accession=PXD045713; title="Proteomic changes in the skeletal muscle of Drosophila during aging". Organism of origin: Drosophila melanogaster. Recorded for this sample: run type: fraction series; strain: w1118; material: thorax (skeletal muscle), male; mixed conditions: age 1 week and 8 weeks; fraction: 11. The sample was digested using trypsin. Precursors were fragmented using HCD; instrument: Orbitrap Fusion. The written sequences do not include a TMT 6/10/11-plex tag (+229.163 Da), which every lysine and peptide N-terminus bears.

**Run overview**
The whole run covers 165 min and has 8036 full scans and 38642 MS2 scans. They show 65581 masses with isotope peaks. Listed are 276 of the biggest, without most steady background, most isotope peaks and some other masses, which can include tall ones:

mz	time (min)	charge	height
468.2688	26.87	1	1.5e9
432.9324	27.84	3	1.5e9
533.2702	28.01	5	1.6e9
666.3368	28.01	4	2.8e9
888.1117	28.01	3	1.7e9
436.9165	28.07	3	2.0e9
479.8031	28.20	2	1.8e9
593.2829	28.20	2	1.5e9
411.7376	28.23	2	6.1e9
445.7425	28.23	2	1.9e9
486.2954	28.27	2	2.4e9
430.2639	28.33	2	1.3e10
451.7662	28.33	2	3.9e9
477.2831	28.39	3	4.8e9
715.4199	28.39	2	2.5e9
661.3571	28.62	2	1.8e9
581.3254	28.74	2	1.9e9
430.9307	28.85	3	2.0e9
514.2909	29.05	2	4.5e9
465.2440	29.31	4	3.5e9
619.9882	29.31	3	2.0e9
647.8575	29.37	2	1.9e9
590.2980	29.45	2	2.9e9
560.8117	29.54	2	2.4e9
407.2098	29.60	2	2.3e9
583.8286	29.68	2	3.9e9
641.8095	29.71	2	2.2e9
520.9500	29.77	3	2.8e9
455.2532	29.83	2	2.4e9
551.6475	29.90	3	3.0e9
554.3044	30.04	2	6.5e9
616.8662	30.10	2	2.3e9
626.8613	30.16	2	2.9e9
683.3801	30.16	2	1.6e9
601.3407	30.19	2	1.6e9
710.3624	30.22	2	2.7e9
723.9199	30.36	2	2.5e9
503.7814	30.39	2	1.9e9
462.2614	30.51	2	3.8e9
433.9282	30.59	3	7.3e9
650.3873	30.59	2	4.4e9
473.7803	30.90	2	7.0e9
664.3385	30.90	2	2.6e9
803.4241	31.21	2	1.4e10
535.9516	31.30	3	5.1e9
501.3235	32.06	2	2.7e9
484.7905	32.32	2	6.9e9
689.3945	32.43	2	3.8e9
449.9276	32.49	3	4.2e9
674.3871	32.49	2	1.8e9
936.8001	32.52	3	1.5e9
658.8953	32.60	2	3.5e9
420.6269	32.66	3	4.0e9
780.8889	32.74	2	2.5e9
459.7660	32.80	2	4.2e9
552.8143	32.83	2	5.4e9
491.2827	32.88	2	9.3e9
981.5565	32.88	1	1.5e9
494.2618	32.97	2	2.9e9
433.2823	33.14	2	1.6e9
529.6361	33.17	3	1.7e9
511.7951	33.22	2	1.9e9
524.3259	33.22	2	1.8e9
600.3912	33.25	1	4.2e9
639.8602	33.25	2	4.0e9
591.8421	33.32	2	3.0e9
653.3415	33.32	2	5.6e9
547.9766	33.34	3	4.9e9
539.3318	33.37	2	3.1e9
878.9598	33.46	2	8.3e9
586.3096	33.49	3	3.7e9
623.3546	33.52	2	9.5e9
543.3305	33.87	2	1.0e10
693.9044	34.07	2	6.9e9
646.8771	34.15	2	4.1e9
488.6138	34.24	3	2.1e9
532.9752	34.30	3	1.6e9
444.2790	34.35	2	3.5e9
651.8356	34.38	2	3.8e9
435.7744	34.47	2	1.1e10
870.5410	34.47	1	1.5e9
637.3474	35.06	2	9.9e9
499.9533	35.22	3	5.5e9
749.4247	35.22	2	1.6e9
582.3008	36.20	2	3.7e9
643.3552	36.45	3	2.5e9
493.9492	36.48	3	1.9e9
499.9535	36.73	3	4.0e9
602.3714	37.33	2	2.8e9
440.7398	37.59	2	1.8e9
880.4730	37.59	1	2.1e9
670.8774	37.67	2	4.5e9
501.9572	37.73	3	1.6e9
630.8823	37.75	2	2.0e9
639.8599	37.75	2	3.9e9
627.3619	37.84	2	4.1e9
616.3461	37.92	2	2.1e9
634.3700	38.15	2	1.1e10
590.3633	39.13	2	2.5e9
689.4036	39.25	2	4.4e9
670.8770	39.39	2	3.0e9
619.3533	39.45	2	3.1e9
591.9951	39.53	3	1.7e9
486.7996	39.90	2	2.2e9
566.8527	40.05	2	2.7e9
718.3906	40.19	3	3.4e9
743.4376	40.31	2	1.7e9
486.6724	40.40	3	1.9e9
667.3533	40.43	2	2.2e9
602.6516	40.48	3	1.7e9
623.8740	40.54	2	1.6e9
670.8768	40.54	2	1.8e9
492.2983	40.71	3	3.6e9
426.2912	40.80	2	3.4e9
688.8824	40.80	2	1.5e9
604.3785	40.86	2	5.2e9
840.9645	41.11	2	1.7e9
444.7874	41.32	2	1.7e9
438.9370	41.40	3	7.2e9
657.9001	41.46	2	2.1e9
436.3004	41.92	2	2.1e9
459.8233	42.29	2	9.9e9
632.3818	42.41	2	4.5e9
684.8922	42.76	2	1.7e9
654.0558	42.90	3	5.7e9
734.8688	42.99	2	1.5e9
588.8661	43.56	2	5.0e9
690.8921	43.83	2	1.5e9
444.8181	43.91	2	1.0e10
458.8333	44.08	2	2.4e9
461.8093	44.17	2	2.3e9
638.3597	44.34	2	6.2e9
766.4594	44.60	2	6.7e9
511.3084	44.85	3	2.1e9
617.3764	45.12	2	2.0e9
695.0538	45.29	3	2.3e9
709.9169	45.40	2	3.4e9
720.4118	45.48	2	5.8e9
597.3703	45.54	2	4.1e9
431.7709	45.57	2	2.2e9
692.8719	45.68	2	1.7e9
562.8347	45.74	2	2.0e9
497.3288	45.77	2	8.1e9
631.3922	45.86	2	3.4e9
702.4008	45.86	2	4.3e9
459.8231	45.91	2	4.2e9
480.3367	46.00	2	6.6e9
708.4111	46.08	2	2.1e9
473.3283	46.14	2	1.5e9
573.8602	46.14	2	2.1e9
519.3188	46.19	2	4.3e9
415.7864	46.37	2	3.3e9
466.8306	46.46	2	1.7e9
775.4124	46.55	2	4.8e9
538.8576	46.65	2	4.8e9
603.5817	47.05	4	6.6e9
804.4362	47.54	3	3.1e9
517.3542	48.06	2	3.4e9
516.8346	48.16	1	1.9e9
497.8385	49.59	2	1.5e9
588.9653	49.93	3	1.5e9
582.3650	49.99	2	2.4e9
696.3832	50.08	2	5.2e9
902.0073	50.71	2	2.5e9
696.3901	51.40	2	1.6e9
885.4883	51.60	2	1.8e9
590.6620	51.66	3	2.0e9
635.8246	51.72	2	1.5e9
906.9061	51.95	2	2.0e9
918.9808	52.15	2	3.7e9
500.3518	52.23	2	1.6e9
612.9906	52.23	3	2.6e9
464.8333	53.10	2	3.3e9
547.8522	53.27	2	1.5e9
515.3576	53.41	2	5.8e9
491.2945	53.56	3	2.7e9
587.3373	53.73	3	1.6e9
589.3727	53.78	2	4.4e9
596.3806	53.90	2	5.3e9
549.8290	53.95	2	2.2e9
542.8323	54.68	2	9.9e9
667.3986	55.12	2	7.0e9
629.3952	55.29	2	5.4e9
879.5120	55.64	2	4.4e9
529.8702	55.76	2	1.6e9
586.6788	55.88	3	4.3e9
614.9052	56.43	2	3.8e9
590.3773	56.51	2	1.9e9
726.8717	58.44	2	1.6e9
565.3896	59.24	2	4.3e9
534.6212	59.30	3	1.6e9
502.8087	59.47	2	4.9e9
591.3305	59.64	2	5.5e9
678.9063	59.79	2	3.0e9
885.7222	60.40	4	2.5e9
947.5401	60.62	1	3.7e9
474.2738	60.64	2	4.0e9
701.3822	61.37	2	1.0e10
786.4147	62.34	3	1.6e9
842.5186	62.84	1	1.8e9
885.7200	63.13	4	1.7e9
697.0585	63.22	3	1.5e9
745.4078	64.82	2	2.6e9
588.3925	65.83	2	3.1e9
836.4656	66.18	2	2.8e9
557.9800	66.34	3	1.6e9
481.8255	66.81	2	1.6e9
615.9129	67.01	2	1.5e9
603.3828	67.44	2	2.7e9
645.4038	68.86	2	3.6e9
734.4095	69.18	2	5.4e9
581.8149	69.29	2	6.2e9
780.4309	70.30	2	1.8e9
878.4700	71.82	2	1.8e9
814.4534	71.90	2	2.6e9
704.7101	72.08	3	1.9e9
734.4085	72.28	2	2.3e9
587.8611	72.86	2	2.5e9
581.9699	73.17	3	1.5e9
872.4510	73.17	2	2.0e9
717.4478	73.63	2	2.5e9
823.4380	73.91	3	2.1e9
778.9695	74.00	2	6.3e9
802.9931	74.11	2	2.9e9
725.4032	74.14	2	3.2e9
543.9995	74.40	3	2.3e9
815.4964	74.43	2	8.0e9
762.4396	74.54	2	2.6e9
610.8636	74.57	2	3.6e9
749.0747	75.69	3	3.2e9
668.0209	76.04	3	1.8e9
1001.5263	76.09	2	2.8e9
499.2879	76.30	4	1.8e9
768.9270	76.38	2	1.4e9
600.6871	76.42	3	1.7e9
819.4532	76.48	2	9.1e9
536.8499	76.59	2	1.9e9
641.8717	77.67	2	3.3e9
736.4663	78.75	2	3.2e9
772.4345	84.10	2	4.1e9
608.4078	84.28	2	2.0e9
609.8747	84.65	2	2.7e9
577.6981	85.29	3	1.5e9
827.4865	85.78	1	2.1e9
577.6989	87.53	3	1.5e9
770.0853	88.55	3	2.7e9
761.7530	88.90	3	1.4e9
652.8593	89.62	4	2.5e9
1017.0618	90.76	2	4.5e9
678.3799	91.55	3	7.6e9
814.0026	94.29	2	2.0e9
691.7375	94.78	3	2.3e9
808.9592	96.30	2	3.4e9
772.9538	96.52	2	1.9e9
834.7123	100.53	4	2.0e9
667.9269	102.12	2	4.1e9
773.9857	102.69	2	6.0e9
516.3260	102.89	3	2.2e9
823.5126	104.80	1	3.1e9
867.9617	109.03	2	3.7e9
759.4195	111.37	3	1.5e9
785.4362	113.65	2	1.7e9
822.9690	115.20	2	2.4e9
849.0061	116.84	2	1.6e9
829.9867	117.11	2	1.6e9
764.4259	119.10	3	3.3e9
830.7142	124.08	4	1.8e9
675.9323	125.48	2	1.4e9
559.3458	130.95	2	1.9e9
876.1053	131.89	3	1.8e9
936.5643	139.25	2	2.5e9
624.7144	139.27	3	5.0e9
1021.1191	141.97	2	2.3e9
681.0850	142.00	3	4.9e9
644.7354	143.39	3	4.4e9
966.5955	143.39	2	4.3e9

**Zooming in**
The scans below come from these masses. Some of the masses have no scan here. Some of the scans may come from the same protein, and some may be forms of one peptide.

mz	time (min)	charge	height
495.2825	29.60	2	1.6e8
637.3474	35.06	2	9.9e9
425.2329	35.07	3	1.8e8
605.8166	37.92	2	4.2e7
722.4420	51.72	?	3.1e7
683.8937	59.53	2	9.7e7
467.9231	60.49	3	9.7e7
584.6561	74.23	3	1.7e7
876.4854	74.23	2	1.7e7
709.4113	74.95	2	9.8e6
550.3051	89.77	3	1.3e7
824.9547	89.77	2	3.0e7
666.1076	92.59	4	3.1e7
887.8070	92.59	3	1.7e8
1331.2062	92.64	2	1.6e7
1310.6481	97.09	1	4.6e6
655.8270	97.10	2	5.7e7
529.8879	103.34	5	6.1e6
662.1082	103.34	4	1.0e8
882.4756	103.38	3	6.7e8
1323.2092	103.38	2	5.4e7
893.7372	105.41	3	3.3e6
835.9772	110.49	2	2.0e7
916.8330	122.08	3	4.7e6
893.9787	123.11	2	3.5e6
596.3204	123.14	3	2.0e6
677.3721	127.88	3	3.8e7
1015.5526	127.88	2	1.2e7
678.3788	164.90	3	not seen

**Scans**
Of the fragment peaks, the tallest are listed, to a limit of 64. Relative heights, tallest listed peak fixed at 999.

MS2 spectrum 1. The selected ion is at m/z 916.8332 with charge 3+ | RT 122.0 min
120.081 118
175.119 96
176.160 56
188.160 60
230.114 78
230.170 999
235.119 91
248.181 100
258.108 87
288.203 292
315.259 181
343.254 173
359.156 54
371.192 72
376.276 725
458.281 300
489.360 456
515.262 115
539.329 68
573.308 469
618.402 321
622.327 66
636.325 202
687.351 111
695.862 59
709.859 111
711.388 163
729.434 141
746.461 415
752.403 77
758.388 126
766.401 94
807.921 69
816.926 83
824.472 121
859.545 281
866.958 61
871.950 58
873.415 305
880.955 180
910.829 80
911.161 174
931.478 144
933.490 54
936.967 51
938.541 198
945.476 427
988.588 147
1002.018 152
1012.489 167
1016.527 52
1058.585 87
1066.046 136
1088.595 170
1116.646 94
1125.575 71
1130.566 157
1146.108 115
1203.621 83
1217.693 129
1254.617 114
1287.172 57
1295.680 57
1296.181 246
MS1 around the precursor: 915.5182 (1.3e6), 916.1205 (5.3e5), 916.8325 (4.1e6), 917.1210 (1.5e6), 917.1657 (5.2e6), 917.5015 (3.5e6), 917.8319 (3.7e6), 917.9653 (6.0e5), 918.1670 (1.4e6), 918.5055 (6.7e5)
Interpreted peaks: 230.170 is whole tag, 376.276 is y1, 573.308 is b3, 489.360 is y2, 945.476 is b14++, 746.461 is y4, 618.402 is y3, 873.415 is b6, 458.281 is b2, 859.545 is y5, 636.325 is b9++, 938.541 is y13++, 315.259 is a1, 880.955 is b13++, 911.161 is p-NH3+++, 343.254 is b1, 1088.595 is y16++, 1012.489 is b7-NH3, 1130.566 is b17++, 1002.018 is b15++, 988.588 is y6, 729.434 is y4-NH3, 1066.046 is b16++, 1217.693 is y8, 758.388 is b5, 120.081 is imm. F, 515.262 is b7++, 1146.108 is y17++, 1254.617 is b9-NH3, 709.859 is b10++, 687.351 is b4, 766.401 is b11++, 1116.646 is y7, 258.108 is int. QE, 1203.621 is y18++, 816.926 is b12++, 910.829 is p-H2O+++, 230.114 is int. TQ, 371.192 is int. QEI, 1125.575 is b8-NH3, 807.921 is b12-H2O++, 871.950 is b13-H2O++, 359.156 is int. TQE, 936.967 is b14-NH3++
Suggested sequence: IDDNADRIEFLTQEIQELK (confident)
Protein: FI04528p (CG31284-RA, B5X0K8)

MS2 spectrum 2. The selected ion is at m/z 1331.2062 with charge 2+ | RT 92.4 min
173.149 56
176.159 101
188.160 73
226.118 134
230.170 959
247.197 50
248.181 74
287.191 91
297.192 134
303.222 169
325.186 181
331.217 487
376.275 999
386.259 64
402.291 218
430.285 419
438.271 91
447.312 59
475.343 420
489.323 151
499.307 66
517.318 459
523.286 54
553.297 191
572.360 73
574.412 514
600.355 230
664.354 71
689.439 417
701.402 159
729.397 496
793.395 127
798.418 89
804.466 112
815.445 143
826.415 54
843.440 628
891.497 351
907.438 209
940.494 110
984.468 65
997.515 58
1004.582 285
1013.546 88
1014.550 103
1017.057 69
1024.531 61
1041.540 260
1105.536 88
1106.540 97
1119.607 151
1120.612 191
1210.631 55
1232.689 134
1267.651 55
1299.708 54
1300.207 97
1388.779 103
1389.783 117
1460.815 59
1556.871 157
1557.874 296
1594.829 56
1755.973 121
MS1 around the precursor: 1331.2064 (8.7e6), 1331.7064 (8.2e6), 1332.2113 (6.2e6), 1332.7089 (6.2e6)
Interpreted peaks: 376.275 is y1, 230.170 is whole tag, 843.440 is b6-CH4SO, 574.412 is y3, 729.397 is b5-CH4SO, 331.217 is b1, 517.318 is b3, 475.343 is y2, 430.285 is b2, 689.439 is y4, 891.497 is y6, 1004.582 is y7, 1041.540 is b8-CH4SO, 600.355 is b4-CH4SO, 402.291 is a2, 907.438 is b6, 1120.612 is y8 iso1, 553.297 is int. PAGVID, 325.186 is int. PAGV, 303.222 is a1, 1556.871 is y13, 1119.607 is y8, 489.323 is a3, 1232.689 is y9, 226.118 is int. PAG, 793.395 is b5, 1389.783 is y11 iso1, 804.466 is y5, 940.494 is b7-CH4SO, 1388.779 is y11, 1106.540 is b8 iso1, 438.271 is int. PAGVI, 1105.536 is b8, 664.354 is b4, 499.307 is b3-H2O, 523.286 is int. PTPAGV
Suggested sequence: TVSM(+15.99)ENPTPAGVIDISDDVVK (confident)
Protein: D.melanogaster coding region cloned by GAL4 enhancer trap line (Chchd3, Q24269)

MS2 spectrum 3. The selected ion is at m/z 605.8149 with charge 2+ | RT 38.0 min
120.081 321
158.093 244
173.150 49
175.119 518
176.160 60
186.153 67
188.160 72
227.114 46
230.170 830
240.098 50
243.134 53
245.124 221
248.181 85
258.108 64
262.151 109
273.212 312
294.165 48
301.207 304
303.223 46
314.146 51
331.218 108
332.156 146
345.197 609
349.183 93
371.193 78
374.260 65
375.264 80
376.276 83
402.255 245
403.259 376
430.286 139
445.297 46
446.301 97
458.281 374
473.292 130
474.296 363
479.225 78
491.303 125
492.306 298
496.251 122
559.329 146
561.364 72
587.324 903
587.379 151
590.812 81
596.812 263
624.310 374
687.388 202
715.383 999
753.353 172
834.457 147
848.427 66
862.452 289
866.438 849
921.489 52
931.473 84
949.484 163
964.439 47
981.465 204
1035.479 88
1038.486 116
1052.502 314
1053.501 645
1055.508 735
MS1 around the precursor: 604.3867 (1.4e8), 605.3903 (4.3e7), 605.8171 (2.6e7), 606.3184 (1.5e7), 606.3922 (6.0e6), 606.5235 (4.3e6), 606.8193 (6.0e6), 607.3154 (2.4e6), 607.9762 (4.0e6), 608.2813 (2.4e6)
Interpreted peaks: 715.383 is b4, 587.324 is b3, 866.438 is y7, 230.170 is whole tag, 345.197 is b1, 175.119 is y1, 458.281 is b2, 624.310 is y5, 120.081 is imm. F, 862.452 is b5, 596.812 is p-H2O++, 158.093 is y1-NH3, 245.124 is y2-NH3, 687.388 is a4, 753.353 is y6, 949.484 is b6, 834.457 is a5, 559.329 is a3, 332.156 is y3-NH3, 430.286 is a2, 496.251 is y4, 262.151 is y2, 349.183 is y3, 931.473 is b6-H2O, 371.193 is int. LEQ, 479.225 is y4-NH3, 848.427 is y7-H2O, 258.108 is int. EQ, 243.134 is int. LE, 921.489 is a6, 240.098 is int. EQ-H2O
Suggested sequence: DLEQFSSR (confident)
Protein: Isoform F of GTPase-activating protein skywalker (sky, Q9VIH7-3) (or a close relative)

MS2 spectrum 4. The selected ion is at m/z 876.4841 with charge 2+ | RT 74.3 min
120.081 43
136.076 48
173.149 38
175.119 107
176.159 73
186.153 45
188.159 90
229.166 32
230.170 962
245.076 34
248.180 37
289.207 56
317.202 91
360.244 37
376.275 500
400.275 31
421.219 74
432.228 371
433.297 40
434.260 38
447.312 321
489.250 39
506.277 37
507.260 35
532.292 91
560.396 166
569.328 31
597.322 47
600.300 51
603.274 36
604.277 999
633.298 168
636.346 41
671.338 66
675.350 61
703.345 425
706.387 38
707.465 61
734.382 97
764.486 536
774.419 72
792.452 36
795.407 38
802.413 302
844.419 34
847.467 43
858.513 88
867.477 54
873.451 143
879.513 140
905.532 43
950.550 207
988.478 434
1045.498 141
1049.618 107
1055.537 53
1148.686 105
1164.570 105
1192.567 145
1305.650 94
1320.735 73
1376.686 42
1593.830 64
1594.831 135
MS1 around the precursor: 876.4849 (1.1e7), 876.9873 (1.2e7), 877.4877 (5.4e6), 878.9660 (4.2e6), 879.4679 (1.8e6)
Interpreted peaks: 604.277 is b4, 230.170 is whole tag, 764.486 is y5, 376.275 is y1, 988.478 is b8, 703.345 is b5, 432.228 is b2, 447.312 is y2, 802.413 is b6, 950.550 is y7, 560.396 is y3, 1192.567 is b10, 873.451 is b7, 1045.498 is b9, 879.513 is y6, 1049.618 is y8, 1148.686 is y9, 1164.570 is a10, 1305.650 is b11, 317.202 is b1, 1320.735 is y11, 774.419 is a6, 675.350 is a5, 707.465 is y4, 289.207 is a1, 867.477 is p-H2O++, 120.081 is imm. F, 1376.686 is b12, 489.250 is b3
Suggested sequence: SDGDVVADGFLAK (confident)
Protein: Cubilin homolog (Cubn, Q9W332)

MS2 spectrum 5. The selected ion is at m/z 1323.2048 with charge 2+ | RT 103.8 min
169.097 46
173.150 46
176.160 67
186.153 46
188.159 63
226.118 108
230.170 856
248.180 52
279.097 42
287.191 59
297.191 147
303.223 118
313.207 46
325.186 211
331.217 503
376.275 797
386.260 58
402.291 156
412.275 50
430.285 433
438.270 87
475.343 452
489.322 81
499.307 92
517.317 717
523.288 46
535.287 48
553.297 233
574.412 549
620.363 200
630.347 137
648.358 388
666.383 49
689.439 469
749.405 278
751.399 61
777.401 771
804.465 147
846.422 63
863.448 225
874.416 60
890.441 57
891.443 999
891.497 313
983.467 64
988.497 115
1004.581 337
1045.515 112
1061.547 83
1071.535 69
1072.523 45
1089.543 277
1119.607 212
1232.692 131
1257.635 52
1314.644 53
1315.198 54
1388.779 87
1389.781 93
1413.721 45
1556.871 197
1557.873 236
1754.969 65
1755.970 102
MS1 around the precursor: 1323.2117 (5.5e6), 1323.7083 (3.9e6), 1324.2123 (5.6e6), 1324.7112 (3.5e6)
Compared with scan 2, this peptide measures about 16.00 Da lighter. The peaks in common include scan 2's y4, y5, y6, y7, y8, y9, y11 and y13. Shifted by that mass: that scan's b4 to 648.358, b5 to 777.401, b6 to 891.443, b8 to 1089.543.
Interpreted peaks: 891.443 is b6, 230.170 is whole tag, 376.275 is y1, 777.401 is b5, 517.317 is b3, 574.412 is y3, 331.217 is b1, 689.439 is y4, 475.343 is y2, 430.285 is b2, 648.358 is b4, 1004.581 is y7, 891.497 is y6, 749.405 is a5, 1089.543 is b8, 1557.873 is y13 iso1, 553.297 is int. PAGVID, 863.448 is a6, 1119.607 is y8, 325.186 is int. PAGV, 620.363 is a4, 1556.871 is y13, 402.291 is a2, 804.465 is y5, 630.347 is b4-H2O, 1232.692 is y9, 303.223 is a1, 988.497 is b7, 226.118 is int. PAG, 1755.970 is y15 iso1, 1389.781 is y11 iso1, 499.307 is b3-H2O, 438.270 is int. PAGVI, 1388.779 is y11, 1061.547 is a8, 489.322 is a3, 1071.535 is b8-H2O, 1754.969 is y15, 874.416 is b6-NH3, 1314.644 is b11, 1257.635 is b10, 412.275 is b2-H2O, 666.383 is y10++, 523.288 is int. PTPAGV, 169.097 is int. PA, 1413.721 is b12, 1072.523 is b8-NH3
Suggested sequence: TVSMENPTPAGVIDISDDVVK (confident)
Protein: D.melanogaster coding region cloned by GAL4 enhancer trap line (Chchd3, Q24269)

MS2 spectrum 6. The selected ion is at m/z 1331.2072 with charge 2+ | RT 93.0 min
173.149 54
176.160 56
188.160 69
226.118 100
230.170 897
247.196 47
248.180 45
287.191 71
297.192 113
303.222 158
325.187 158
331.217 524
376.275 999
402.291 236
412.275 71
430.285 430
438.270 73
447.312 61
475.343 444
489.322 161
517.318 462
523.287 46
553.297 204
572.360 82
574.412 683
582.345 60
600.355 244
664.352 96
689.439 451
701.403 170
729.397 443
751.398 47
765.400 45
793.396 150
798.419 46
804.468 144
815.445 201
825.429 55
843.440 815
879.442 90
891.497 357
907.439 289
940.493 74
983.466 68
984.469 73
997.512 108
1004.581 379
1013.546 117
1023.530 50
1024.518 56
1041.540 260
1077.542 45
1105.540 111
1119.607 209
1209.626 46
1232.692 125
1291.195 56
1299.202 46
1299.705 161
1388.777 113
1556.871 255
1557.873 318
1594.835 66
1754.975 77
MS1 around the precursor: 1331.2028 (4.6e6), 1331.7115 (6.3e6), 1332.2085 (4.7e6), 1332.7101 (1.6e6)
The same precursor as scan 2. Recurring here: scan 2's y4, y5, y6, y7, y8, y9, y11 and y13.
Interpreted peaks: 376.275 is y1, 230.170 is whole tag, 843.440 is b6-CH4SO, 574.412 is y3, 331.217 is b1, 517.318 is b3, 689.439 is y4, 475.343 is y2, 729.397 is b5-CH4SO, 430.285 is b2, 1004.581 is y7, 891.497 is y6, 1557.873 is y13 iso1, 907.439 is b6, 1041.540 is b8-CH4SO, 1556.871 is y13, 600.355 is b4-CH4SO, 402.291 is a2, 1119.607 is y8, 553.297 is int. PAGVID, 489.322 is a3, 303.222 is a1, 325.187 is int. PAGV, 793.396 is b5, 804.468 is y5, 1232.692 is y9, 1388.777 is y11, 1105.540 is b8, 226.118 is int. PAG, 664.352 is b4, 879.442 is a6, 1754.975 is y15, 940.493 is b7-CH4SO, 438.270 is int. PAGVI, 412.275 is b2-H2O, 1209.626 is b10-CH4SO, 523.287 is int. PTPAGV, 1299.202 is p-CH4SO++, 765.400 is a5, 1077.542 is a8
Suggested sequence: TVSM(+15.99)ENPTPAGVIDISDDVVK (confident)
Protein: D.melanogaster coding region cloned by GAL4 enhancer trap line (Chchd3, Q24269)

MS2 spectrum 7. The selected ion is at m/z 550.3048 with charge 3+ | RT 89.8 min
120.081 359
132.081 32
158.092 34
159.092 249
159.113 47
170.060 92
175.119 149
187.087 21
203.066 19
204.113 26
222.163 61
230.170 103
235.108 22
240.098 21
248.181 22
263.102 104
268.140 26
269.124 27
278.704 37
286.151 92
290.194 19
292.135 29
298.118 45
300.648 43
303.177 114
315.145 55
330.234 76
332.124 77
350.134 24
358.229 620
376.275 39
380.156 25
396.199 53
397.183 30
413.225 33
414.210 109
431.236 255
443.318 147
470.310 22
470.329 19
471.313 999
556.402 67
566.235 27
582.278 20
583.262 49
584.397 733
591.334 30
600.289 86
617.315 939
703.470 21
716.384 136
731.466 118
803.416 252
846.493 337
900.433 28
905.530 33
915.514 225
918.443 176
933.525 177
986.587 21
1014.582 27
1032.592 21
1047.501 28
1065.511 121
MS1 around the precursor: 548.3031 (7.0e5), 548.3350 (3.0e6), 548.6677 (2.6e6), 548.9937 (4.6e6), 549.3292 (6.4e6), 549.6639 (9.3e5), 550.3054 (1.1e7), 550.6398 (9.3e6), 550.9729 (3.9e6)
Interpreted peaks: 471.313 is b2, 617.315 is y4, 584.397 is b3, 358.229 is b1, 120.081 is imm. F, 846.493 is b5, 431.236 is y3, 803.416 is y6, 159.092 is imm. W, 915.514 is b6-H2O, 933.525 is b6, 918.443 is y7, 175.119 is y1, 443.318 is a2, 716.384 is y5, 1065.511 is y8, 731.466 is b4, 303.177 is y2, 414.210 is y3-NH3, 263.102 is int. FD, 230.170 is whole tag, 286.151 is y2-NH3, 600.289 is y4-NH3, 332.124 is int. FDS-H2O, 330.234 is a1, 556.402 is a3, 315.145 is int. WQ, 300.648 is y4-NH3++, 158.092 is y1-NH3, 905.530 is a6, 413.225 is y3-H2O, 900.433 is y7-H2O, 1047.501 is y8-H2O, 1014.582 is b7-H2O, 350.134 is int. FDS, 235.108 is int. FD-CO, 1032.592 is b7, 703.470 is a4, 203.066 is int. DS
Suggested sequence: QIIFDSVWQQR (confident)
Protein: GH06117p (pst, Q8IQ80)

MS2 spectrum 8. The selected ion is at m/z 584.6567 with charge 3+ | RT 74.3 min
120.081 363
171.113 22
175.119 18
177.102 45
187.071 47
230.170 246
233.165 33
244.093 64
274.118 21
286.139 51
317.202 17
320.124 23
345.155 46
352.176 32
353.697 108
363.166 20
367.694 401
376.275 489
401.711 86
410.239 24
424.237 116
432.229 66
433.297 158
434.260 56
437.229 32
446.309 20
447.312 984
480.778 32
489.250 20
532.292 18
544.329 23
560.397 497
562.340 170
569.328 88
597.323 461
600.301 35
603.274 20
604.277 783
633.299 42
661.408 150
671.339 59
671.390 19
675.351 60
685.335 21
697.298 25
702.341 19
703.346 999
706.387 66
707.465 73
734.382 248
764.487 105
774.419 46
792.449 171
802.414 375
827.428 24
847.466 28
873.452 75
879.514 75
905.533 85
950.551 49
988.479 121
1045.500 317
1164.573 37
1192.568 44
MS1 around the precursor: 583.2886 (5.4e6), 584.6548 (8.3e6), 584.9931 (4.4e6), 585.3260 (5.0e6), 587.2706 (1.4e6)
Same neutral mass as scan 4, in a different charge state and at about the same time. Shared peaks include scan 4's b10, y1, y2, y3, y4, y5, y6 and y7.
Interpreted peaks: 703.346 is b5, 447.312 is y2, 604.277 is b4, 560.397 is y3, 376.275 is y1, 802.414 is b6, 120.081 is imm. F, 1045.500 is b9, 230.170 is whole tag, 988.479 is b8, 764.487 is y5, 879.514 is y6, 873.452 is b7, 707.465 is y4, 432.229 is b2, 244.093 is int. ADG, 675.351 is a5, 286.139 is int. VAD, 950.551 is y7, 187.071 is int. AD, 774.419 is a6, 1192.568 is b10, 1164.573 is a10, 320.124 is int. DGF, 171.113 is int. VA, 685.335 is b5-H2O, 489.250 is b3, 317.202 is b1
Suggested sequence: SDGDVVADGFLAK (confident)
Protein: Cubilin homolog (Cubn, Q9W332)
Probably co-isolated: FGYHIIMVEGK/3 at m/z 584.67, with 433.297 is y2, 434.260 is b2, 562.340 is y3, 597.323 is b3, 661.408 is y4, 734.382 is b4, 792.449 is y5, 847.466 is b5, 905.533 is y6

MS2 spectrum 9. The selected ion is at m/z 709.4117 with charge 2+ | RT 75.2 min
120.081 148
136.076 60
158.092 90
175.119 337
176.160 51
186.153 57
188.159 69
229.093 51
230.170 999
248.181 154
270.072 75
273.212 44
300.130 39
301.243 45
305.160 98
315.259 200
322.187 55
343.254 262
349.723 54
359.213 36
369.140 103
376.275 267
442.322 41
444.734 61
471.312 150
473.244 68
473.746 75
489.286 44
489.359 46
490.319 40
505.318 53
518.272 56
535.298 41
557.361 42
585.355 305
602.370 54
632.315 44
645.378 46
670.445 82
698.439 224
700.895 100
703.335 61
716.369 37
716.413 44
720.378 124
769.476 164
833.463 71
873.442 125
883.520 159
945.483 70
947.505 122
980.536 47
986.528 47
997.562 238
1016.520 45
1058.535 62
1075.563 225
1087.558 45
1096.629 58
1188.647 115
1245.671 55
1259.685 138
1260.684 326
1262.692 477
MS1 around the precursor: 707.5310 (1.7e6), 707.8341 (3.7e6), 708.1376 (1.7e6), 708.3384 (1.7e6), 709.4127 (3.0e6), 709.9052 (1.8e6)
Interpreted peaks: 230.170 is whole tag, 175.119 is y1, 585.355 is b3, 343.254 is b1, 997.562 is b7, 1075.563 is y9, 698.439 is b4, 315.259 is a1, 769.476 is b5, 883.520 is b6, 471.312 is b2, 120.081 is imm. F, 720.378 is y6, 947.505 is y8, 700.895 is p-NH3++, 305.160 is y2-NH3, 158.092 is y1-NH3, 670.445 is a4, 833.463 is y7, 1058.535 is y9-NH3, 1096.629 is b8, 518.272 is y4-NH3, 322.187 is y2, 229.093 is int. NN, 980.536 is b7-NH3, 632.315 is y5-NH3, 557.361 is a3, 535.298 is y4, 300.130 is int. ANN
Suggested sequence: LQNIANNVFR (confident)
Protein: LD38503p (Dmel\CG4942, Q9VST8)

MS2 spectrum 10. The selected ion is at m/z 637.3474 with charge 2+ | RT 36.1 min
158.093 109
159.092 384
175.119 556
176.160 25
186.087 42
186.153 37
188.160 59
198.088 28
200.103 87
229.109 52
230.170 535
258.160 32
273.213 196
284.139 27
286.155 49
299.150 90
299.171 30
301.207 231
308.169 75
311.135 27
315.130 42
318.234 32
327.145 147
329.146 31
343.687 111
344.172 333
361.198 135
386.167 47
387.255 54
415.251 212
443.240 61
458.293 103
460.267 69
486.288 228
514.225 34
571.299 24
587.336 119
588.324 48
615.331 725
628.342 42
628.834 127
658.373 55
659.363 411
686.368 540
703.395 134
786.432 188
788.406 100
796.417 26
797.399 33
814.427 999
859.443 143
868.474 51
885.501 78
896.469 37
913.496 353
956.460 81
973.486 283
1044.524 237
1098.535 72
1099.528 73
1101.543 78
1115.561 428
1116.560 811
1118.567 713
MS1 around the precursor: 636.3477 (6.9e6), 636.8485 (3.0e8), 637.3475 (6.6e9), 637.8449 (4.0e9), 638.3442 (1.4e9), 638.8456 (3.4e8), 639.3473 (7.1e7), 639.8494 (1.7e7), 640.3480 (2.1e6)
Interpreted peaks: 814.427 is b6, 615.331 is b4, 175.119 is y1, 686.368 is b5, 230.170 is whole tag, 659.363 is y5, 159.092 is imm. W, 913.496 is b7, 344.172 is y2-NH3, 973.486 is y8, 301.207 is b1, 486.288 is b3, 415.251 is b2, 273.213 is a1, 786.432 is a6, 859.443 is y7, 361.198 is y2, 628.834 is p-NH3++, 587.336 is a4, 158.093 is y1-NH3, 458.293 is a3, 788.406 is y6, 200.103 is int. AQ, 956.460 is y8-NH3, 885.501 is a7, 460.267 is y3, 443.240 is y3-NH3, 658.373 is a5, 387.255 is a2, 286.155 is y4-NH3++, 588.324 is y4, 386.167 is int. NAEA, 628.342 is p-H2O++, 315.130 is int. NAE, 186.087 is int. NA, 896.469 is b7-NH3, 797.399 is b6-NH3, 329.146 is int. EAQ, 299.171 is int. AQV, 311.135 is int. EAQ-H2O, 796.417 is b6-H2O, 571.299 is y4-NH3
Suggested sequence: ANAEAQVWR (confident)
Protein: Myosin heavy chain, muscle (Mhc, P05661)

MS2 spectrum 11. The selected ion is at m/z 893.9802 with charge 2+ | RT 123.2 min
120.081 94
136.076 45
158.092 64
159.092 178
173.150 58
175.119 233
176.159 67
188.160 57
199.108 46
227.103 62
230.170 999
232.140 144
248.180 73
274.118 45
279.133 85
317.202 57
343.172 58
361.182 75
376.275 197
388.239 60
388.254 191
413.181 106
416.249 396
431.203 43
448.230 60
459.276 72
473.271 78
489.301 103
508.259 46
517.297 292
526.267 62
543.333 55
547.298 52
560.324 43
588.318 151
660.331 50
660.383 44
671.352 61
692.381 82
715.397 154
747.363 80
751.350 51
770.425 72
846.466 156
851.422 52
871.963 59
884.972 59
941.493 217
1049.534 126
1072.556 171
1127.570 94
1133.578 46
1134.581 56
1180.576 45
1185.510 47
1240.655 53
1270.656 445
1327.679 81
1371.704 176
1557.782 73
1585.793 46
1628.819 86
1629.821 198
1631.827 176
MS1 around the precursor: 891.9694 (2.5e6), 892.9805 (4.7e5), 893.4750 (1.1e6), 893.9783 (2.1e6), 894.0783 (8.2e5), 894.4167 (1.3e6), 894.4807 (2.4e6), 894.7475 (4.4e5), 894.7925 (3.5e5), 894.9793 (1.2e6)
Interpreted peaks: 230.170 is whole tag, 1270.656 is y10, 416.249 is b1, 517.297 is b2, 175.119 is y1, 941.493 is b6, 388.254 is a1, 159.092 is imm. W, 1371.704 is y11, 1072.556 is y8, 846.466 is y6, 715.397 is b4, 413.181 is int. PEW, 489.301 is a2, 1127.570 is b7, 158.092 is y1-NH3, 227.103 is int. PE, 526.267 is int. PEWI, 448.230 is y3, 884.972 is p-H2O++, 1240.655 is b8, 547.298 is y4, 199.108 is int. TP, 274.118 is int. SW, 660.383 is y5, 431.203 is y3-NH3
Suggested sequence: WTPTPEWIVSWR (confident)
Protein: LD03464p (CG8841, Q52KA6)

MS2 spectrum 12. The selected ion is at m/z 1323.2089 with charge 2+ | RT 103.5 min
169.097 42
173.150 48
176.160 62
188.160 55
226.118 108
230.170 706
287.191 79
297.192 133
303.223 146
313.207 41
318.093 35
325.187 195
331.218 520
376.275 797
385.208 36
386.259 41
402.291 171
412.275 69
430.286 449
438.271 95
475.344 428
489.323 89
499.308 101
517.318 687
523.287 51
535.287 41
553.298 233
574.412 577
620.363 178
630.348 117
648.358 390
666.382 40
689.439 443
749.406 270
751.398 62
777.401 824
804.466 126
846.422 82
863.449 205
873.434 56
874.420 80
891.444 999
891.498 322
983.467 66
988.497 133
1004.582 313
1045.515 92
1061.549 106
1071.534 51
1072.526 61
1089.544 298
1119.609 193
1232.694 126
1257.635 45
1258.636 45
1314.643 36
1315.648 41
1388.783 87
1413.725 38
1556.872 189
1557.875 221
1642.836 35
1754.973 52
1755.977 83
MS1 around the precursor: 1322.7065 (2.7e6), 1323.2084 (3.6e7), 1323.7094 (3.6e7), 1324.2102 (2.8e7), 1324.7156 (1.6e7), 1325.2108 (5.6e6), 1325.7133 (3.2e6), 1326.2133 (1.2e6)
Same precursor as scan 5 and at about the same time. Recurring here: that scan's y6, y7, y8, y9, y10++, y11, y13 and y15.
Interpreted peaks: 891.444 is b6, 777.401 is b5, 376.275 is y1, 230.170 is whole tag, 517.318 is b3, 574.412 is y3, 331.218 is b1, 430.286 is b2, 689.439 is y4, 475.344 is y2, 648.358 is b4, 891.498 is y6, 1004.582 is y7, 1089.544 is b8, 749.406 is a5, 553.298 is int. PAGVID, 1557.875 is y13 iso1, 863.449 is a6, 325.187 is int. PAGV, 1119.609 is y8, 1556.872 is y13, 620.363 is a4, 402.291 is a2, 303.223 is a1, 988.497 is b7, 1232.694 is y9, 804.466 is y5, 630.348 is b4-H2O, 226.118 is int. PAG, 1061.549 is a8, 499.308 is b3-H2O, 438.271 is int. PAGVI, 489.323 is a3, 1388.783 is y11, 1755.977 is y15 iso1, 874.420 is b6-NH3, 412.275 is b2-H2O, 1072.526 is b8-NH3, 873.434 is b6-H2O, 1754.973 is y15, 1071.534 is b8-H2O, 523.287 is int. PTPAGV, 1258.636 is b10 iso1, 1257.635 is b10, 169.097 is int. PA, 666.382 is y10++, 1413.725 is b12, 385.208 is int. GVID, 318.093 is int. SDD
Suggested sequence: TVSMENPTPAGVIDISDDVVK (confident)
Protein: D.melanogaster coding region cloned by GAL4 enhancer trap line (Chchd3, Q24269)

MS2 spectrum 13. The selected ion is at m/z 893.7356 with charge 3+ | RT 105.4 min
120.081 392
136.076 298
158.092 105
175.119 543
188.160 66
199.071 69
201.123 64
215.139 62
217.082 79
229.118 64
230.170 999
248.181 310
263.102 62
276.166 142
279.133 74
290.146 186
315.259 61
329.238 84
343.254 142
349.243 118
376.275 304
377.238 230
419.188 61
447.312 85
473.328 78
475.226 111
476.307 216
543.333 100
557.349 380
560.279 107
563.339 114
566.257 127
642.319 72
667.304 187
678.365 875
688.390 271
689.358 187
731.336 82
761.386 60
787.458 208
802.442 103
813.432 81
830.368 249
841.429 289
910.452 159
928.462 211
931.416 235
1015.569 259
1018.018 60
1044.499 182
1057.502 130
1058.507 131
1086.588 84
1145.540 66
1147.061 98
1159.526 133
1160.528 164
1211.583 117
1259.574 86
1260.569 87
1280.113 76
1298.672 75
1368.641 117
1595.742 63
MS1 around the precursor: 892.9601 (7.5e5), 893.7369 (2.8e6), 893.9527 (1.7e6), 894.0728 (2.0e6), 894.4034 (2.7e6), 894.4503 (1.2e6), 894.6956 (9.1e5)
Interpreted peaks: 230.170 is whole tag, 678.365 is b4, 175.119 is y1, 120.081 is imm. F, 136.076 is imm. Y, 841.429 is b5, 830.368 is y6, 931.416 is y7, 377.238 is b1, 476.307 is b2, 928.462 is b6, 667.304 is y5, 290.146 is y2, 1044.499 is y8, 1160.528 is y9 iso1, 910.452 is b6-H2O, 1159.526 is y9, 1058.507 is b7 iso1, 1057.502 is b7, 566.257 is y4, 349.243 is a1, 563.339 is b3, 158.092 is y1-NH3, 1260.569 is b9 iso1, 1259.574 is b9, 813.432 is a5, 217.082 is int. SE, 199.071 is int. SE-H2O, 201.123 is int. DL-CO, 229.118 is int. DL, 263.102 is int. FD, 215.139 is int. LT, 419.188 is y3
Suggested sequence: FVSDYSESDGGFDLTYTFEDR (confident)
Protein: Cubilin homolog (Cubn, Q9W332)

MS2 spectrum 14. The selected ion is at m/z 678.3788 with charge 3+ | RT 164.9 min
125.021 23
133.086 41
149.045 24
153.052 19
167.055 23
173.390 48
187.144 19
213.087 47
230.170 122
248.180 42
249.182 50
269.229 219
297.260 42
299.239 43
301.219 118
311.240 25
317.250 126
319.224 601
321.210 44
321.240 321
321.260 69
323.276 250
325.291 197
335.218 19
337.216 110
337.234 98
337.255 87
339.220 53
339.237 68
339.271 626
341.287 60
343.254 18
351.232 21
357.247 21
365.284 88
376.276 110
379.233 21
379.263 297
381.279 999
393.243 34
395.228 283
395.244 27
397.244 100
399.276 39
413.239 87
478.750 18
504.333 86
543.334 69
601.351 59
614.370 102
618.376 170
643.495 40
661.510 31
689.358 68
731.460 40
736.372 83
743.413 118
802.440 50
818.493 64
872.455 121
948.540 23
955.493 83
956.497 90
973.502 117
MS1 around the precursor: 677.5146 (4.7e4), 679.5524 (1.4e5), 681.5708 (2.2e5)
Interpreted peaks: 618.376 is y3, 230.170 is whole tag, 872.455 is b6, 743.413 is b5, 973.502 is b7, 376.276 is y1, 614.370 is b4, 956.497 is b7-H2O iso1, 504.333 is y2, 955.493 is b7-H2O, 543.334 is b3, 818.493 is y5, 601.351 is y3-NH3, 731.460 is y4, 343.254 is b1
Suggested sequence: LAEAEETIESLNQK (confident)
Protein: Myosin heavy chain, muscle (Mhc, P05661)

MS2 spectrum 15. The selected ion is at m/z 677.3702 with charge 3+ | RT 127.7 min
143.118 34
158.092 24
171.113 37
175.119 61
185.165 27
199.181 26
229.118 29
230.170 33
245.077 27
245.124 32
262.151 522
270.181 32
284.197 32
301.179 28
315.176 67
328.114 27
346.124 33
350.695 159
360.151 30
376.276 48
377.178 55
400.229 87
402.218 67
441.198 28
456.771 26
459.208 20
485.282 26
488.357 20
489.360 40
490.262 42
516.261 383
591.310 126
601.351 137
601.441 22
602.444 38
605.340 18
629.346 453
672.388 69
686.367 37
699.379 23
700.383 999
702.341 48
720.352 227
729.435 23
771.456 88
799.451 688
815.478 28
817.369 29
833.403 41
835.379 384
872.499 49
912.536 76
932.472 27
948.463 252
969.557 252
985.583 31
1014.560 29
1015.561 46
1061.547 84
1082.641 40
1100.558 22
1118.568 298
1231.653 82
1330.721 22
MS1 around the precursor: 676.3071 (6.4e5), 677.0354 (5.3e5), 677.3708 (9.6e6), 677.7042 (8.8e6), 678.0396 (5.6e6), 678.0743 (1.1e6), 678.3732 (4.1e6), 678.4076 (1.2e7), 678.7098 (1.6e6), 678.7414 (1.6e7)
Interpreted peaks: 700.383 is b5, 799.451 is b6, 262.151 is y2, 629.346 is b4, 835.379 is y7, 516.261 is b3, 1118.568 is y10, 948.463 is y8, 969.557 is b8, 720.352 is y6, 601.351 is a4, 591.310 is y5, 771.456 is a6, 1061.547 is y9, 1231.653 is y11, 912.536 is b7, 672.388 is a5, 402.218 is b2, 175.119 is y1, 377.178 is y3, 702.341 is y6-H2O, 490.262 is y4, 1082.641 is b9, 171.113 is int. AV, 143.118 is int. AV-CO, 346.124 is int. DET, 230.170 is whole tag, 245.124 is y2-NH3, 270.181 is int. VIG, 284.197 is int. IAV, 360.151 is y3-NH3, 229.118 is int. ID, 817.369 is y7-H2O, 328.114 is int. DET-H2O, 245.077 is int. DE, 158.092 is y1-NH3, 1100.558 is y10-H2O, 1330.721 is y12, 459.208 is int. IDET
Suggested sequence: GDNIAVIGLIDETIDSR (confident)
Protein: U6 snRNA-associated Sm-like protein LSm8 (l(3)neo7, Q9W087)
Probably co-isolated: LNNDM(+15.99)VLIGPISVFPR/3 at m/z 677.38, with 605.340 is y5, 686.367 is b4, 815.478 is y7, 833.403 is b5, 872.499 is y8, 932.472 is b6, 985.583 is y9

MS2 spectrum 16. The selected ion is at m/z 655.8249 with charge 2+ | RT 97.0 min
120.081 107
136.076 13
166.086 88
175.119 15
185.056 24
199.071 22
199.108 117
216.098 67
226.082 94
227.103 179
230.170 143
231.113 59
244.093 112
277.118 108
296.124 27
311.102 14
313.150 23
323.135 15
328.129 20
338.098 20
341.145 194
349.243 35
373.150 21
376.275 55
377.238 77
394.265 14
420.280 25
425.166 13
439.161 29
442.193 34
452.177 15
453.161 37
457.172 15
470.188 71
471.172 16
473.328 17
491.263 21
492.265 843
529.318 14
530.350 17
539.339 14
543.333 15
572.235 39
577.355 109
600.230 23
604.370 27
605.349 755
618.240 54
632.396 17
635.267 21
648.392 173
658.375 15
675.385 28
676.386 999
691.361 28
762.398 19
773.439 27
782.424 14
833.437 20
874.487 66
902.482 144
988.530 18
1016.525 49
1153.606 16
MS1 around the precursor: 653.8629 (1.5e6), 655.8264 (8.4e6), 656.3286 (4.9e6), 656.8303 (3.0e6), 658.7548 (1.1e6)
Interpreted peaks: 676.386 is b4, 492.265 is b2, 605.349 is b3, 341.145 is int. PEN, 227.103 is int. PE, 648.392 is a4, 902.482 is b6, 230.170 is whole tag, 199.108 is int. PE-CO, 244.093 is int. EN, 577.355 is a3, 277.118 is y2-H2O, 120.081 is imm. F, 226.082 is int. EN-H2O, 166.086 is y1, 377.238 is b1, 470.188 is int. PENE, 216.098 is int. EN-CO, 874.487 is a6, 618.240 is y5-NH3, 1016.525 is b7, 349.243 is a1, 773.439 is b5, 635.267 is y5, 988.530 is a7, 658.375 is b4-H2O, 323.135 is int. PEN-H2O
Suggested sequence: FDLAPENEF (confident)
Protein: Myosin heavy chain, muscle (Mhc, P05661)

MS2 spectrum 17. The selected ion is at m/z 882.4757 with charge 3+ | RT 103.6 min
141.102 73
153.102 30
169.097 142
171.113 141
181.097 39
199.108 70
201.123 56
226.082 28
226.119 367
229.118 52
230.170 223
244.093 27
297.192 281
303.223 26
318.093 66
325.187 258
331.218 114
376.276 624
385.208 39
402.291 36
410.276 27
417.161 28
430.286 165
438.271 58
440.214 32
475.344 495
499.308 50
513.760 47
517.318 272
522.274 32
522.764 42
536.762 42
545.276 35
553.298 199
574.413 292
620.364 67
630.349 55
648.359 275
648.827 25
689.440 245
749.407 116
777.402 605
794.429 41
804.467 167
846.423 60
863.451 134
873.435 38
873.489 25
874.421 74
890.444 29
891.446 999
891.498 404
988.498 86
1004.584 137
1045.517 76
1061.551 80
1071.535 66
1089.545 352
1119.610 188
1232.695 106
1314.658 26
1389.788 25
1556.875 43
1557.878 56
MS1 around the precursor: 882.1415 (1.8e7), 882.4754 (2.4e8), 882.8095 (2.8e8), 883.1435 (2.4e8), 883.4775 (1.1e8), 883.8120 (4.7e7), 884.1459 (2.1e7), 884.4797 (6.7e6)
Same neutral mass as scan 12, at another charge and at about the same time. Shared peaks include that scan's y3, y4, y5, y6, y7, y8, y9 and y13.
Interpreted peaks: 891.446 is b6, 376.276 is y1, 777.402 is b5, 475.344 is y2, 891.498 is y6, 226.119 is int. PAG, 1089.545 is b8, 574.413 is y3, 648.359 is b4, 517.318 is b3, 325.187 is int. PAGV, 689.440 is y4, 230.170 is whole tag, 553.298 is int. PAGVID, 1119.610 is y8, 804.467 is y5, 430.286 is b2, 169.097 is int. PA, 171.113 is int. PT-CO, 1004.584 is y7, 863.451 is a6, 749.407 is a5, 331.218 is b1, 1232.695 is y9, 988.498 is b7, 1061.551 is a8, 874.421 is b6-NH3, 141.102 is int. PA-CO, 199.108 is int. PT, 620.364 is a4, 318.093 is int. SDD, 1071.535 is b8-H2O, 438.271 is int. PAGVI, 201.123 is int. IS, 1557.878 is y13 iso1, 630.349 is b4-H2O, 229.118 is int. ID, 499.308 is b3-H2O, 1556.875 is y13, 181.097 is int. PT-H2O, 385.208 is int. GVID, 873.435 is b6-H2O, 402.291 is a2, 226.082 is int. EN-H2O, 417.161 is int. SDDV, 244.093 is int. EN, 1314.658 is b11, 303.223 is a1, 873.489 is y6-H2O
Suggested sequence: TVSMENPTPAGVIDISDDVVK (confident)
Protein: D.melanogaster coding region cloned by GAL4 enhancer trap line (Chchd3, Q24269)

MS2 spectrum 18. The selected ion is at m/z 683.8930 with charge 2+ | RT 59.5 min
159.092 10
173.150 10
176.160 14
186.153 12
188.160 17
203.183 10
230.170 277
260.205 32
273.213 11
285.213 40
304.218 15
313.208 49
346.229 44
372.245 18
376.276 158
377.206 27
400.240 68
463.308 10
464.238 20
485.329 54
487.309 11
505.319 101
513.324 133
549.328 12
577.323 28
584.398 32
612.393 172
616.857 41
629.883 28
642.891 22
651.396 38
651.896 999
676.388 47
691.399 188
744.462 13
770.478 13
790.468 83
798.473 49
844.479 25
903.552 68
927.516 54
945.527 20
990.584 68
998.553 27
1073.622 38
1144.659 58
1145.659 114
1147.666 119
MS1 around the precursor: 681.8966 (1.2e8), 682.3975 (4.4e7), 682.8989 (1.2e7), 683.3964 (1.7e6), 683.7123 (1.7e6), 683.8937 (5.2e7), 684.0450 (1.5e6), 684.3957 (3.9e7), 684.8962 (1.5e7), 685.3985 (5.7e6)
Interpreted peaks: 651.896 is p-CH4SO++, 230.170 is whole tag, 691.399 is y3, 612.393 is b4-CH4SO, 376.276 is y1, 513.324 is b3-CH4SO, 505.319 is y2, 790.468 is y4, 400.240 is b2-CH4SO, 990.584 is y6, 903.552 is y5, 927.516 is b6-CH4SO, 798.473 is b5-CH4SO, 676.388 is b4, 577.323 is b3, 377.206 is b1, 464.238 is b2, 549.328 is a3, 487.309 is y2-H2O, 159.092 is imm. W
Suggested sequence: M(+15.99)SLVWEK (confident)
Protein: dihydropyrimidinase (CRMP, Q8IPQ2)

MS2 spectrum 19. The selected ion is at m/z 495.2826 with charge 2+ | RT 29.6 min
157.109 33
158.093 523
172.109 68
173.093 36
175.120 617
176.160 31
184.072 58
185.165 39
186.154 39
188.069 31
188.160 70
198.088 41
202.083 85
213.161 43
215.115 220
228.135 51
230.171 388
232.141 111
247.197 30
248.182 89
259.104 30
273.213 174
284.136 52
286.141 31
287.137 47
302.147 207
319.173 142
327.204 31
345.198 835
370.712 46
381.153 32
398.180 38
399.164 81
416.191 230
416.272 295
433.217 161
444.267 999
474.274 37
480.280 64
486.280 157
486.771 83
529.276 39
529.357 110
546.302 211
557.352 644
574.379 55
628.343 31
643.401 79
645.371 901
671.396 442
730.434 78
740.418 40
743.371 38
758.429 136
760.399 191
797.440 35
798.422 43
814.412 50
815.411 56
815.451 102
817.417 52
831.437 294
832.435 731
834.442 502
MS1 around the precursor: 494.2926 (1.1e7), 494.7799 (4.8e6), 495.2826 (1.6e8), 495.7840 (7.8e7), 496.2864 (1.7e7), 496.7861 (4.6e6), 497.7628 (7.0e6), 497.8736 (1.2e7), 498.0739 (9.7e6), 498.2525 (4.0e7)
Interpreted peaks: 444.267 is b2, 645.371 is y6, 345.198 is b1, 557.352 is b3, 175.120 is y1, 158.093 is y1-NH3, 671.396 is b4, 230.171 is whole tag, 416.272 is a2, 416.191 is y4-NH3, 215.115 is y2-NH3, 546.302 is y5, 302.147 is y3-NH3, 433.217 is y4, 486.280 is p-H2O++, 319.173 is y3, 758.429 is b5, 232.141 is y2, 529.357 is a3, 815.451 is b6, 202.083 is int. NS, 486.771 is p-NH3++, 643.401 is a4, 730.434 is a5, 184.072 is int. NS-H2O, 228.135 is int. IN, 213.161 is int. VI, 798.422 is b6-NH3, 740.418 is b5-H2O, 185.165 is int. VI-CO, 529.276 is y5-NH3, 797.440 is b6-H2O, 157.109 is y1-H2O, 628.343 is y6-NH3, 327.204 is int. VIN, 259.104 is int. NSG
Suggested sequence: DVINSGR (confident)
Protein: RE31492p (vari, Q8SXI6)

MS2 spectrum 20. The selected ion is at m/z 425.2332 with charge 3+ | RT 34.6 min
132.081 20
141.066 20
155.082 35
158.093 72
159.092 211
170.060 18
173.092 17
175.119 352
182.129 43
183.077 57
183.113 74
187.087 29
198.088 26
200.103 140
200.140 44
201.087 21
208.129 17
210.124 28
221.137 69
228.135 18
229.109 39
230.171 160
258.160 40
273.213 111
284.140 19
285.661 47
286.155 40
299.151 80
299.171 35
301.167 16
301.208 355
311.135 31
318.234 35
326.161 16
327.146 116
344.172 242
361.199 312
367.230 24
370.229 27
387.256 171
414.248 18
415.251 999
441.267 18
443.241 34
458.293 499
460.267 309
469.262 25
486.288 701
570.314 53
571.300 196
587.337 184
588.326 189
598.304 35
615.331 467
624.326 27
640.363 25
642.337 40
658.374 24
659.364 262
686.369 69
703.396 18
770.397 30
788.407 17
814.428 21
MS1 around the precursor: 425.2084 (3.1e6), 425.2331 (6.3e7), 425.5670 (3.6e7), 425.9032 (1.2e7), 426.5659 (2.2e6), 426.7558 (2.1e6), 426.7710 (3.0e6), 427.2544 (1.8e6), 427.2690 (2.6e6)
Same neutral mass as scan 10, at another charge, but 2 min earlier. The peaks in common include that scan's b5, b6, y1, y2, y3, y4, y5 and y6.
Interpreted peaks: 415.251 is b2, 486.288 is b3, 458.293 is a3, 615.331 is b4, 301.208 is b1, 175.119 is y1, 361.199 is y2, 460.267 is y3, 659.364 is y5, 344.172 is y2-NH3, 159.092 is imm. W, 571.300 is y4-NH3, 588.326 is y4, 587.337 is a4, 387.256 is a2, 230.171 is whole tag, 200.103 is int. AQ, 273.213 is a1, 158.093 is y1-NH3, 686.369 is b5, 183.077 is int. AE-H2O, 570.314 is y4-H2O, 200.140 is int. QV-CO, 286.155 is y4-NH3++, 642.337 is y5-NH3, 299.171 is int. AQV, 598.304 is b4-NH3, 443.241 is y3-NH3, 770.397 is y6-H2O, 469.262 is b3-NH3, 658.374 is a5, 814.428 is b6, 201.087 is int. AE, 228.135 is int. QV, 788.407 is y6, 173.092 is int. AE-CO
Suggested sequence: ANAEAQVWR (confident)
Protein: Myosin heavy chain, muscle (Mhc, P05661)

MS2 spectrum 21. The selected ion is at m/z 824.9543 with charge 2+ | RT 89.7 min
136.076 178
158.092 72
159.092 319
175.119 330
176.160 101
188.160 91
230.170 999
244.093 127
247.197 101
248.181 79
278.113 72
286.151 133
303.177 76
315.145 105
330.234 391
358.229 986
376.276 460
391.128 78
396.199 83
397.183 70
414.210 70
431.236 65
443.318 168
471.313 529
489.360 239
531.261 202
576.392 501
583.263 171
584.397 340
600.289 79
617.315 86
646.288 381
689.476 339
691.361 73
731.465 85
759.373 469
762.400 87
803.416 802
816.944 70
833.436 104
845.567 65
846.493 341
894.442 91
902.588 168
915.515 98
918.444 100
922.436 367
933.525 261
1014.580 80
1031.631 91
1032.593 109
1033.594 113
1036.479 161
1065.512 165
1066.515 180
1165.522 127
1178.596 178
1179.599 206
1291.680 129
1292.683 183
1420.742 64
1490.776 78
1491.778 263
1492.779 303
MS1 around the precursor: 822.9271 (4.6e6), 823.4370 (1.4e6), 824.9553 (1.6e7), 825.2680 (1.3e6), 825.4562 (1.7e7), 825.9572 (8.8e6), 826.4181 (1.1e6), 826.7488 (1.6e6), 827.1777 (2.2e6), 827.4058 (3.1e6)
The same neutral mass as scan 7, in a different charge state and at about the same time. Shared peaks include that scan's b7, y1, y2, y3, y4, y6, y7 and y8.
Interpreted peaks: 230.170 is whole tag, 358.229 is b1, 803.416 is y6, 471.313 is b2, 330.234 is a1, 846.493 is b5, 584.397 is b3, 175.119 is y1, 159.092 is imm. W, 933.525 is b6, 1179.599 is y9 iso1, 1292.683 is y10 iso1, 1066.515 is y8 iso1, 1178.596 is y9, 443.318 is a2, 1065.512 is y8, 286.151 is y2-NH3, 1291.680 is y10, 1033.594 is b7 iso1, 1032.593 is b7, 315.145 is int. WQ, 918.444 is y7, 915.515 is b6-H2O, 617.315 is y4, 731.465 is b4, 1014.580 is b7-H2O, 600.289 is y4-NH3, 303.177 is y2, 158.092 is y1-NH3, 414.210 is y3-NH3, 431.236 is y3
Suggested sequence: QIIFDSVWQQR (confident)
Protein: GH06117p (pst, Q8IQ80)

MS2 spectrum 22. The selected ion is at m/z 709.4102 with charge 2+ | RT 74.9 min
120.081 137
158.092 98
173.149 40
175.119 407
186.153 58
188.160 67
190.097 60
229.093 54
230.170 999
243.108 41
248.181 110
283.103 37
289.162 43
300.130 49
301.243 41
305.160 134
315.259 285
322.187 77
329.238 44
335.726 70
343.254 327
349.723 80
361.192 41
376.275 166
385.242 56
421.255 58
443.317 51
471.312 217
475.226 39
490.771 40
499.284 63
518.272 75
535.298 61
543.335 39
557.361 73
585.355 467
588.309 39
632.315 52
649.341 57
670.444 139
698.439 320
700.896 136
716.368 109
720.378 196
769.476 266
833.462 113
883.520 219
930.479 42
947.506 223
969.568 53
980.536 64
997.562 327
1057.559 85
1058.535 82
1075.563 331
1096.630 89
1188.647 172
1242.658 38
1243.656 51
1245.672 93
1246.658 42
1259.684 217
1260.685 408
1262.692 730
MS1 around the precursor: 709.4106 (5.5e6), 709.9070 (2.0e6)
The same precursor as scan 9 and at about the same time. The peaks in common include that scan's b8, y1, y2, y4, y6, y7, y8 and y9.
Interpreted peaks: 230.170 is whole tag, 585.355 is b3, 175.119 is y1, 1075.563 is y9, 343.254 is b1, 997.562 is b7, 698.439 is b4, 315.259 is a1, 769.476 is b5, 947.506 is y8, 883.520 is b6, 471.312 is b2, 720.378 is y6, 670.444 is a4, 120.081 is imm. F, 700.896 is p-NH3++, 305.160 is y2-NH3, 833.462 is y7, 158.092 is y1-NH3, 1096.630 is b8, 1058.535 is y9-NH3, 322.187 is y2, 518.272 is y4-NH3, 557.361 is a3, 980.536 is b7-NH3, 535.298 is y4, 421.255 is y3, 649.341 is y5, 229.093 is int. NN, 969.568 is a7, 632.315 is y5-NH3, 443.317 is a2, 300.130 is int. ANN, 930.479 is y8-NH3, 243.108 is int. QN, 475.226 is int. NNVF
Suggested sequence: LQNIANNVFR (confident)
Protein: LD38503p (Dmel\CG4942, Q9VST8)

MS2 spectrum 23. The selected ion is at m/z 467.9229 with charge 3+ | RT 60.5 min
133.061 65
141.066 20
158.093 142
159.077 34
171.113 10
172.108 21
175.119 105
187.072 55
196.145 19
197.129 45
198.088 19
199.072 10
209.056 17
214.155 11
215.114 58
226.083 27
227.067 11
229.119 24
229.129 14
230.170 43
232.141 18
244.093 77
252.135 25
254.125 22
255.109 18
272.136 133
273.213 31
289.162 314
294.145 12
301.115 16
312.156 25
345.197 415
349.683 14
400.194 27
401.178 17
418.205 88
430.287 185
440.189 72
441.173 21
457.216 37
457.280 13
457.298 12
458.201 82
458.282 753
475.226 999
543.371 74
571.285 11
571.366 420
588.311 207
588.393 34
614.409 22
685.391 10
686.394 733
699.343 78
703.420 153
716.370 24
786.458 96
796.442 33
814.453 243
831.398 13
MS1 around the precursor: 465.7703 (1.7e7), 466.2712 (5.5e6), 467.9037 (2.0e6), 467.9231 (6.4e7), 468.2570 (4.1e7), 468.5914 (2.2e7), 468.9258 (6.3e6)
Interpreted peaks: 475.226 is y5, 458.282 is b2, 686.394 is b4, 571.366 is b3, 345.197 is b1, 289.162 is y3, 814.453 is b5, 588.311 is y6, 430.287 is a2, 158.093 is y1-NH3, 272.136 is y3-NH3, 175.119 is y1, 786.458 is a5, 418.205 is y4, 458.201 is y5-NH3, 699.343 is y7-NH3, 244.093 is int. DQ, 543.371 is a3, 215.114 is y2-NH3, 187.072 is int. GE, 230.170 is whole tag, 457.216 is y5-H2O, 159.077 is int. GE-CO, 796.442 is b5-H2O, 400.194 is y4-H2O, 716.370 is y7, 229.119 is int. LD, 232.141 is y2, 401.178 is y4-NH3, 301.115 is int. GEGG, 349.683 is y7-H2O++, 831.398 is y8, 571.285 is y6-NH3, 171.113 is int. IG
Suggested sequence: DLLDQIGEGGR (confident)
Protein: Myosin heavy chain, muscle (Mhc, P05661)

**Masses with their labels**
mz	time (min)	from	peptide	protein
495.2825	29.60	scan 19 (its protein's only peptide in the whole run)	DVINSGR	vari (rests on one peptide)
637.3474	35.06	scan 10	ANAEAQVWR	Mhc
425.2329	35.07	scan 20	ANAEAQVWR	Mhc
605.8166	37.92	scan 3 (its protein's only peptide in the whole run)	DLEQFSSR	sky (or a close relative) (rests on one peptide)
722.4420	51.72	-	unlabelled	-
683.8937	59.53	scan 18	M(+15.99)SLVWEK	CRMP
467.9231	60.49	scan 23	DLLDQIGEGGR	Mhc
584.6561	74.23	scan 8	SDGDVVADGFLAK	Cubn
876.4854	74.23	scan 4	SDGDVVADGFLAK	Cubn
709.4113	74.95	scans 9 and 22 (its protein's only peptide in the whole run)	LQNIANNVFR	LD38503p (Q9VST8) (rests on one peptide)
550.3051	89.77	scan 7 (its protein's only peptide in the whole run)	QIIFDSVWQQR	pst (rests on one peptide)
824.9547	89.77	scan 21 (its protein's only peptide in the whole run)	QIIFDSVWQQR	pst (rests on one peptide)
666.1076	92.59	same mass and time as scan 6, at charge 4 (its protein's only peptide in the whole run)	TVSM(+15.99)ENPTPAGVIDISDDVVK	Chchd3 (rests on one peptide)
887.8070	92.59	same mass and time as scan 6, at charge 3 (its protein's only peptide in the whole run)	TVSM(+15.99)ENPTPAGVIDISDDVVK	Chchd3 (rests on one peptide)
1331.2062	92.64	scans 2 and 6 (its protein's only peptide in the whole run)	TVSM(+15.99)ENPTPAGVIDISDDVVK	Chchd3 (rests on one peptide)
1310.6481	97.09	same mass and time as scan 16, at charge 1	FDLAPENEF	Mhc
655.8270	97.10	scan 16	FDLAPENEF	Mhc
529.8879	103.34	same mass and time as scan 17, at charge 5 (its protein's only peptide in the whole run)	TVSMENPTPAGVIDISDDVVK	Chchd3 (rests on one peptide)
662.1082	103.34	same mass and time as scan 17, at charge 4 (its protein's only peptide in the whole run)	TVSMENPTPAGVIDISDDVVK	Chchd3 (rests on one peptide)
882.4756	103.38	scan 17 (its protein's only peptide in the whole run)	TVSMENPTPAGVIDISDDVVK	Chchd3 (rests on one peptide)
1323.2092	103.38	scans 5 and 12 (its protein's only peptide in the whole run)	TVSMENPTPAGVIDISDDVVK	Chchd3 (rests on one peptide)
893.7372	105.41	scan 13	FVSDYSESDGGFDLTYTFEDR	Cubn
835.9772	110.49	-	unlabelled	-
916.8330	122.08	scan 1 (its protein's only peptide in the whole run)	IDDNADRIEFLTQEIQELK	FI04528p (B5X0K8) (rests on one peptide)
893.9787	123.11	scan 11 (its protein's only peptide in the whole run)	WTPTPEWIVSWR	LD03464p (Q52KA6) (rests on one peptide)
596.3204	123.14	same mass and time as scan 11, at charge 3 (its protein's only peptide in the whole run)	WTPTPEWIVSWR	LD03464p (Q52KA6) (rests on one peptide)
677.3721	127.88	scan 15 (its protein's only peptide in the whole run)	GDNIAVIGLIDETIDSR	l(3)neo7 (rests on one peptide)
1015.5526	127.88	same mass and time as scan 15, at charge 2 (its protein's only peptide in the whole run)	GDNIAVIGLIDETIDSR	l(3)neo7 (rests on one peptide)
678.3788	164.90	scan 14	LAEAEETIESLNQK	Mhc

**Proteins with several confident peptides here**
- Scans 4, 8 and 13: 2 peptides of Cubilin homolog (Cubn, Q9W332). These scans cover residues 1077-1097 and 2994-3006 of its 3750 residues.
- Scans 10, 14, 16, 20 and 23: 4 peptides of Myosin heavy chain, muscle (Mhc, P05661). These scans cover residues 1363-1371, 1396-1409, 1510-1520 and 1954-1962 of its 1962 residues.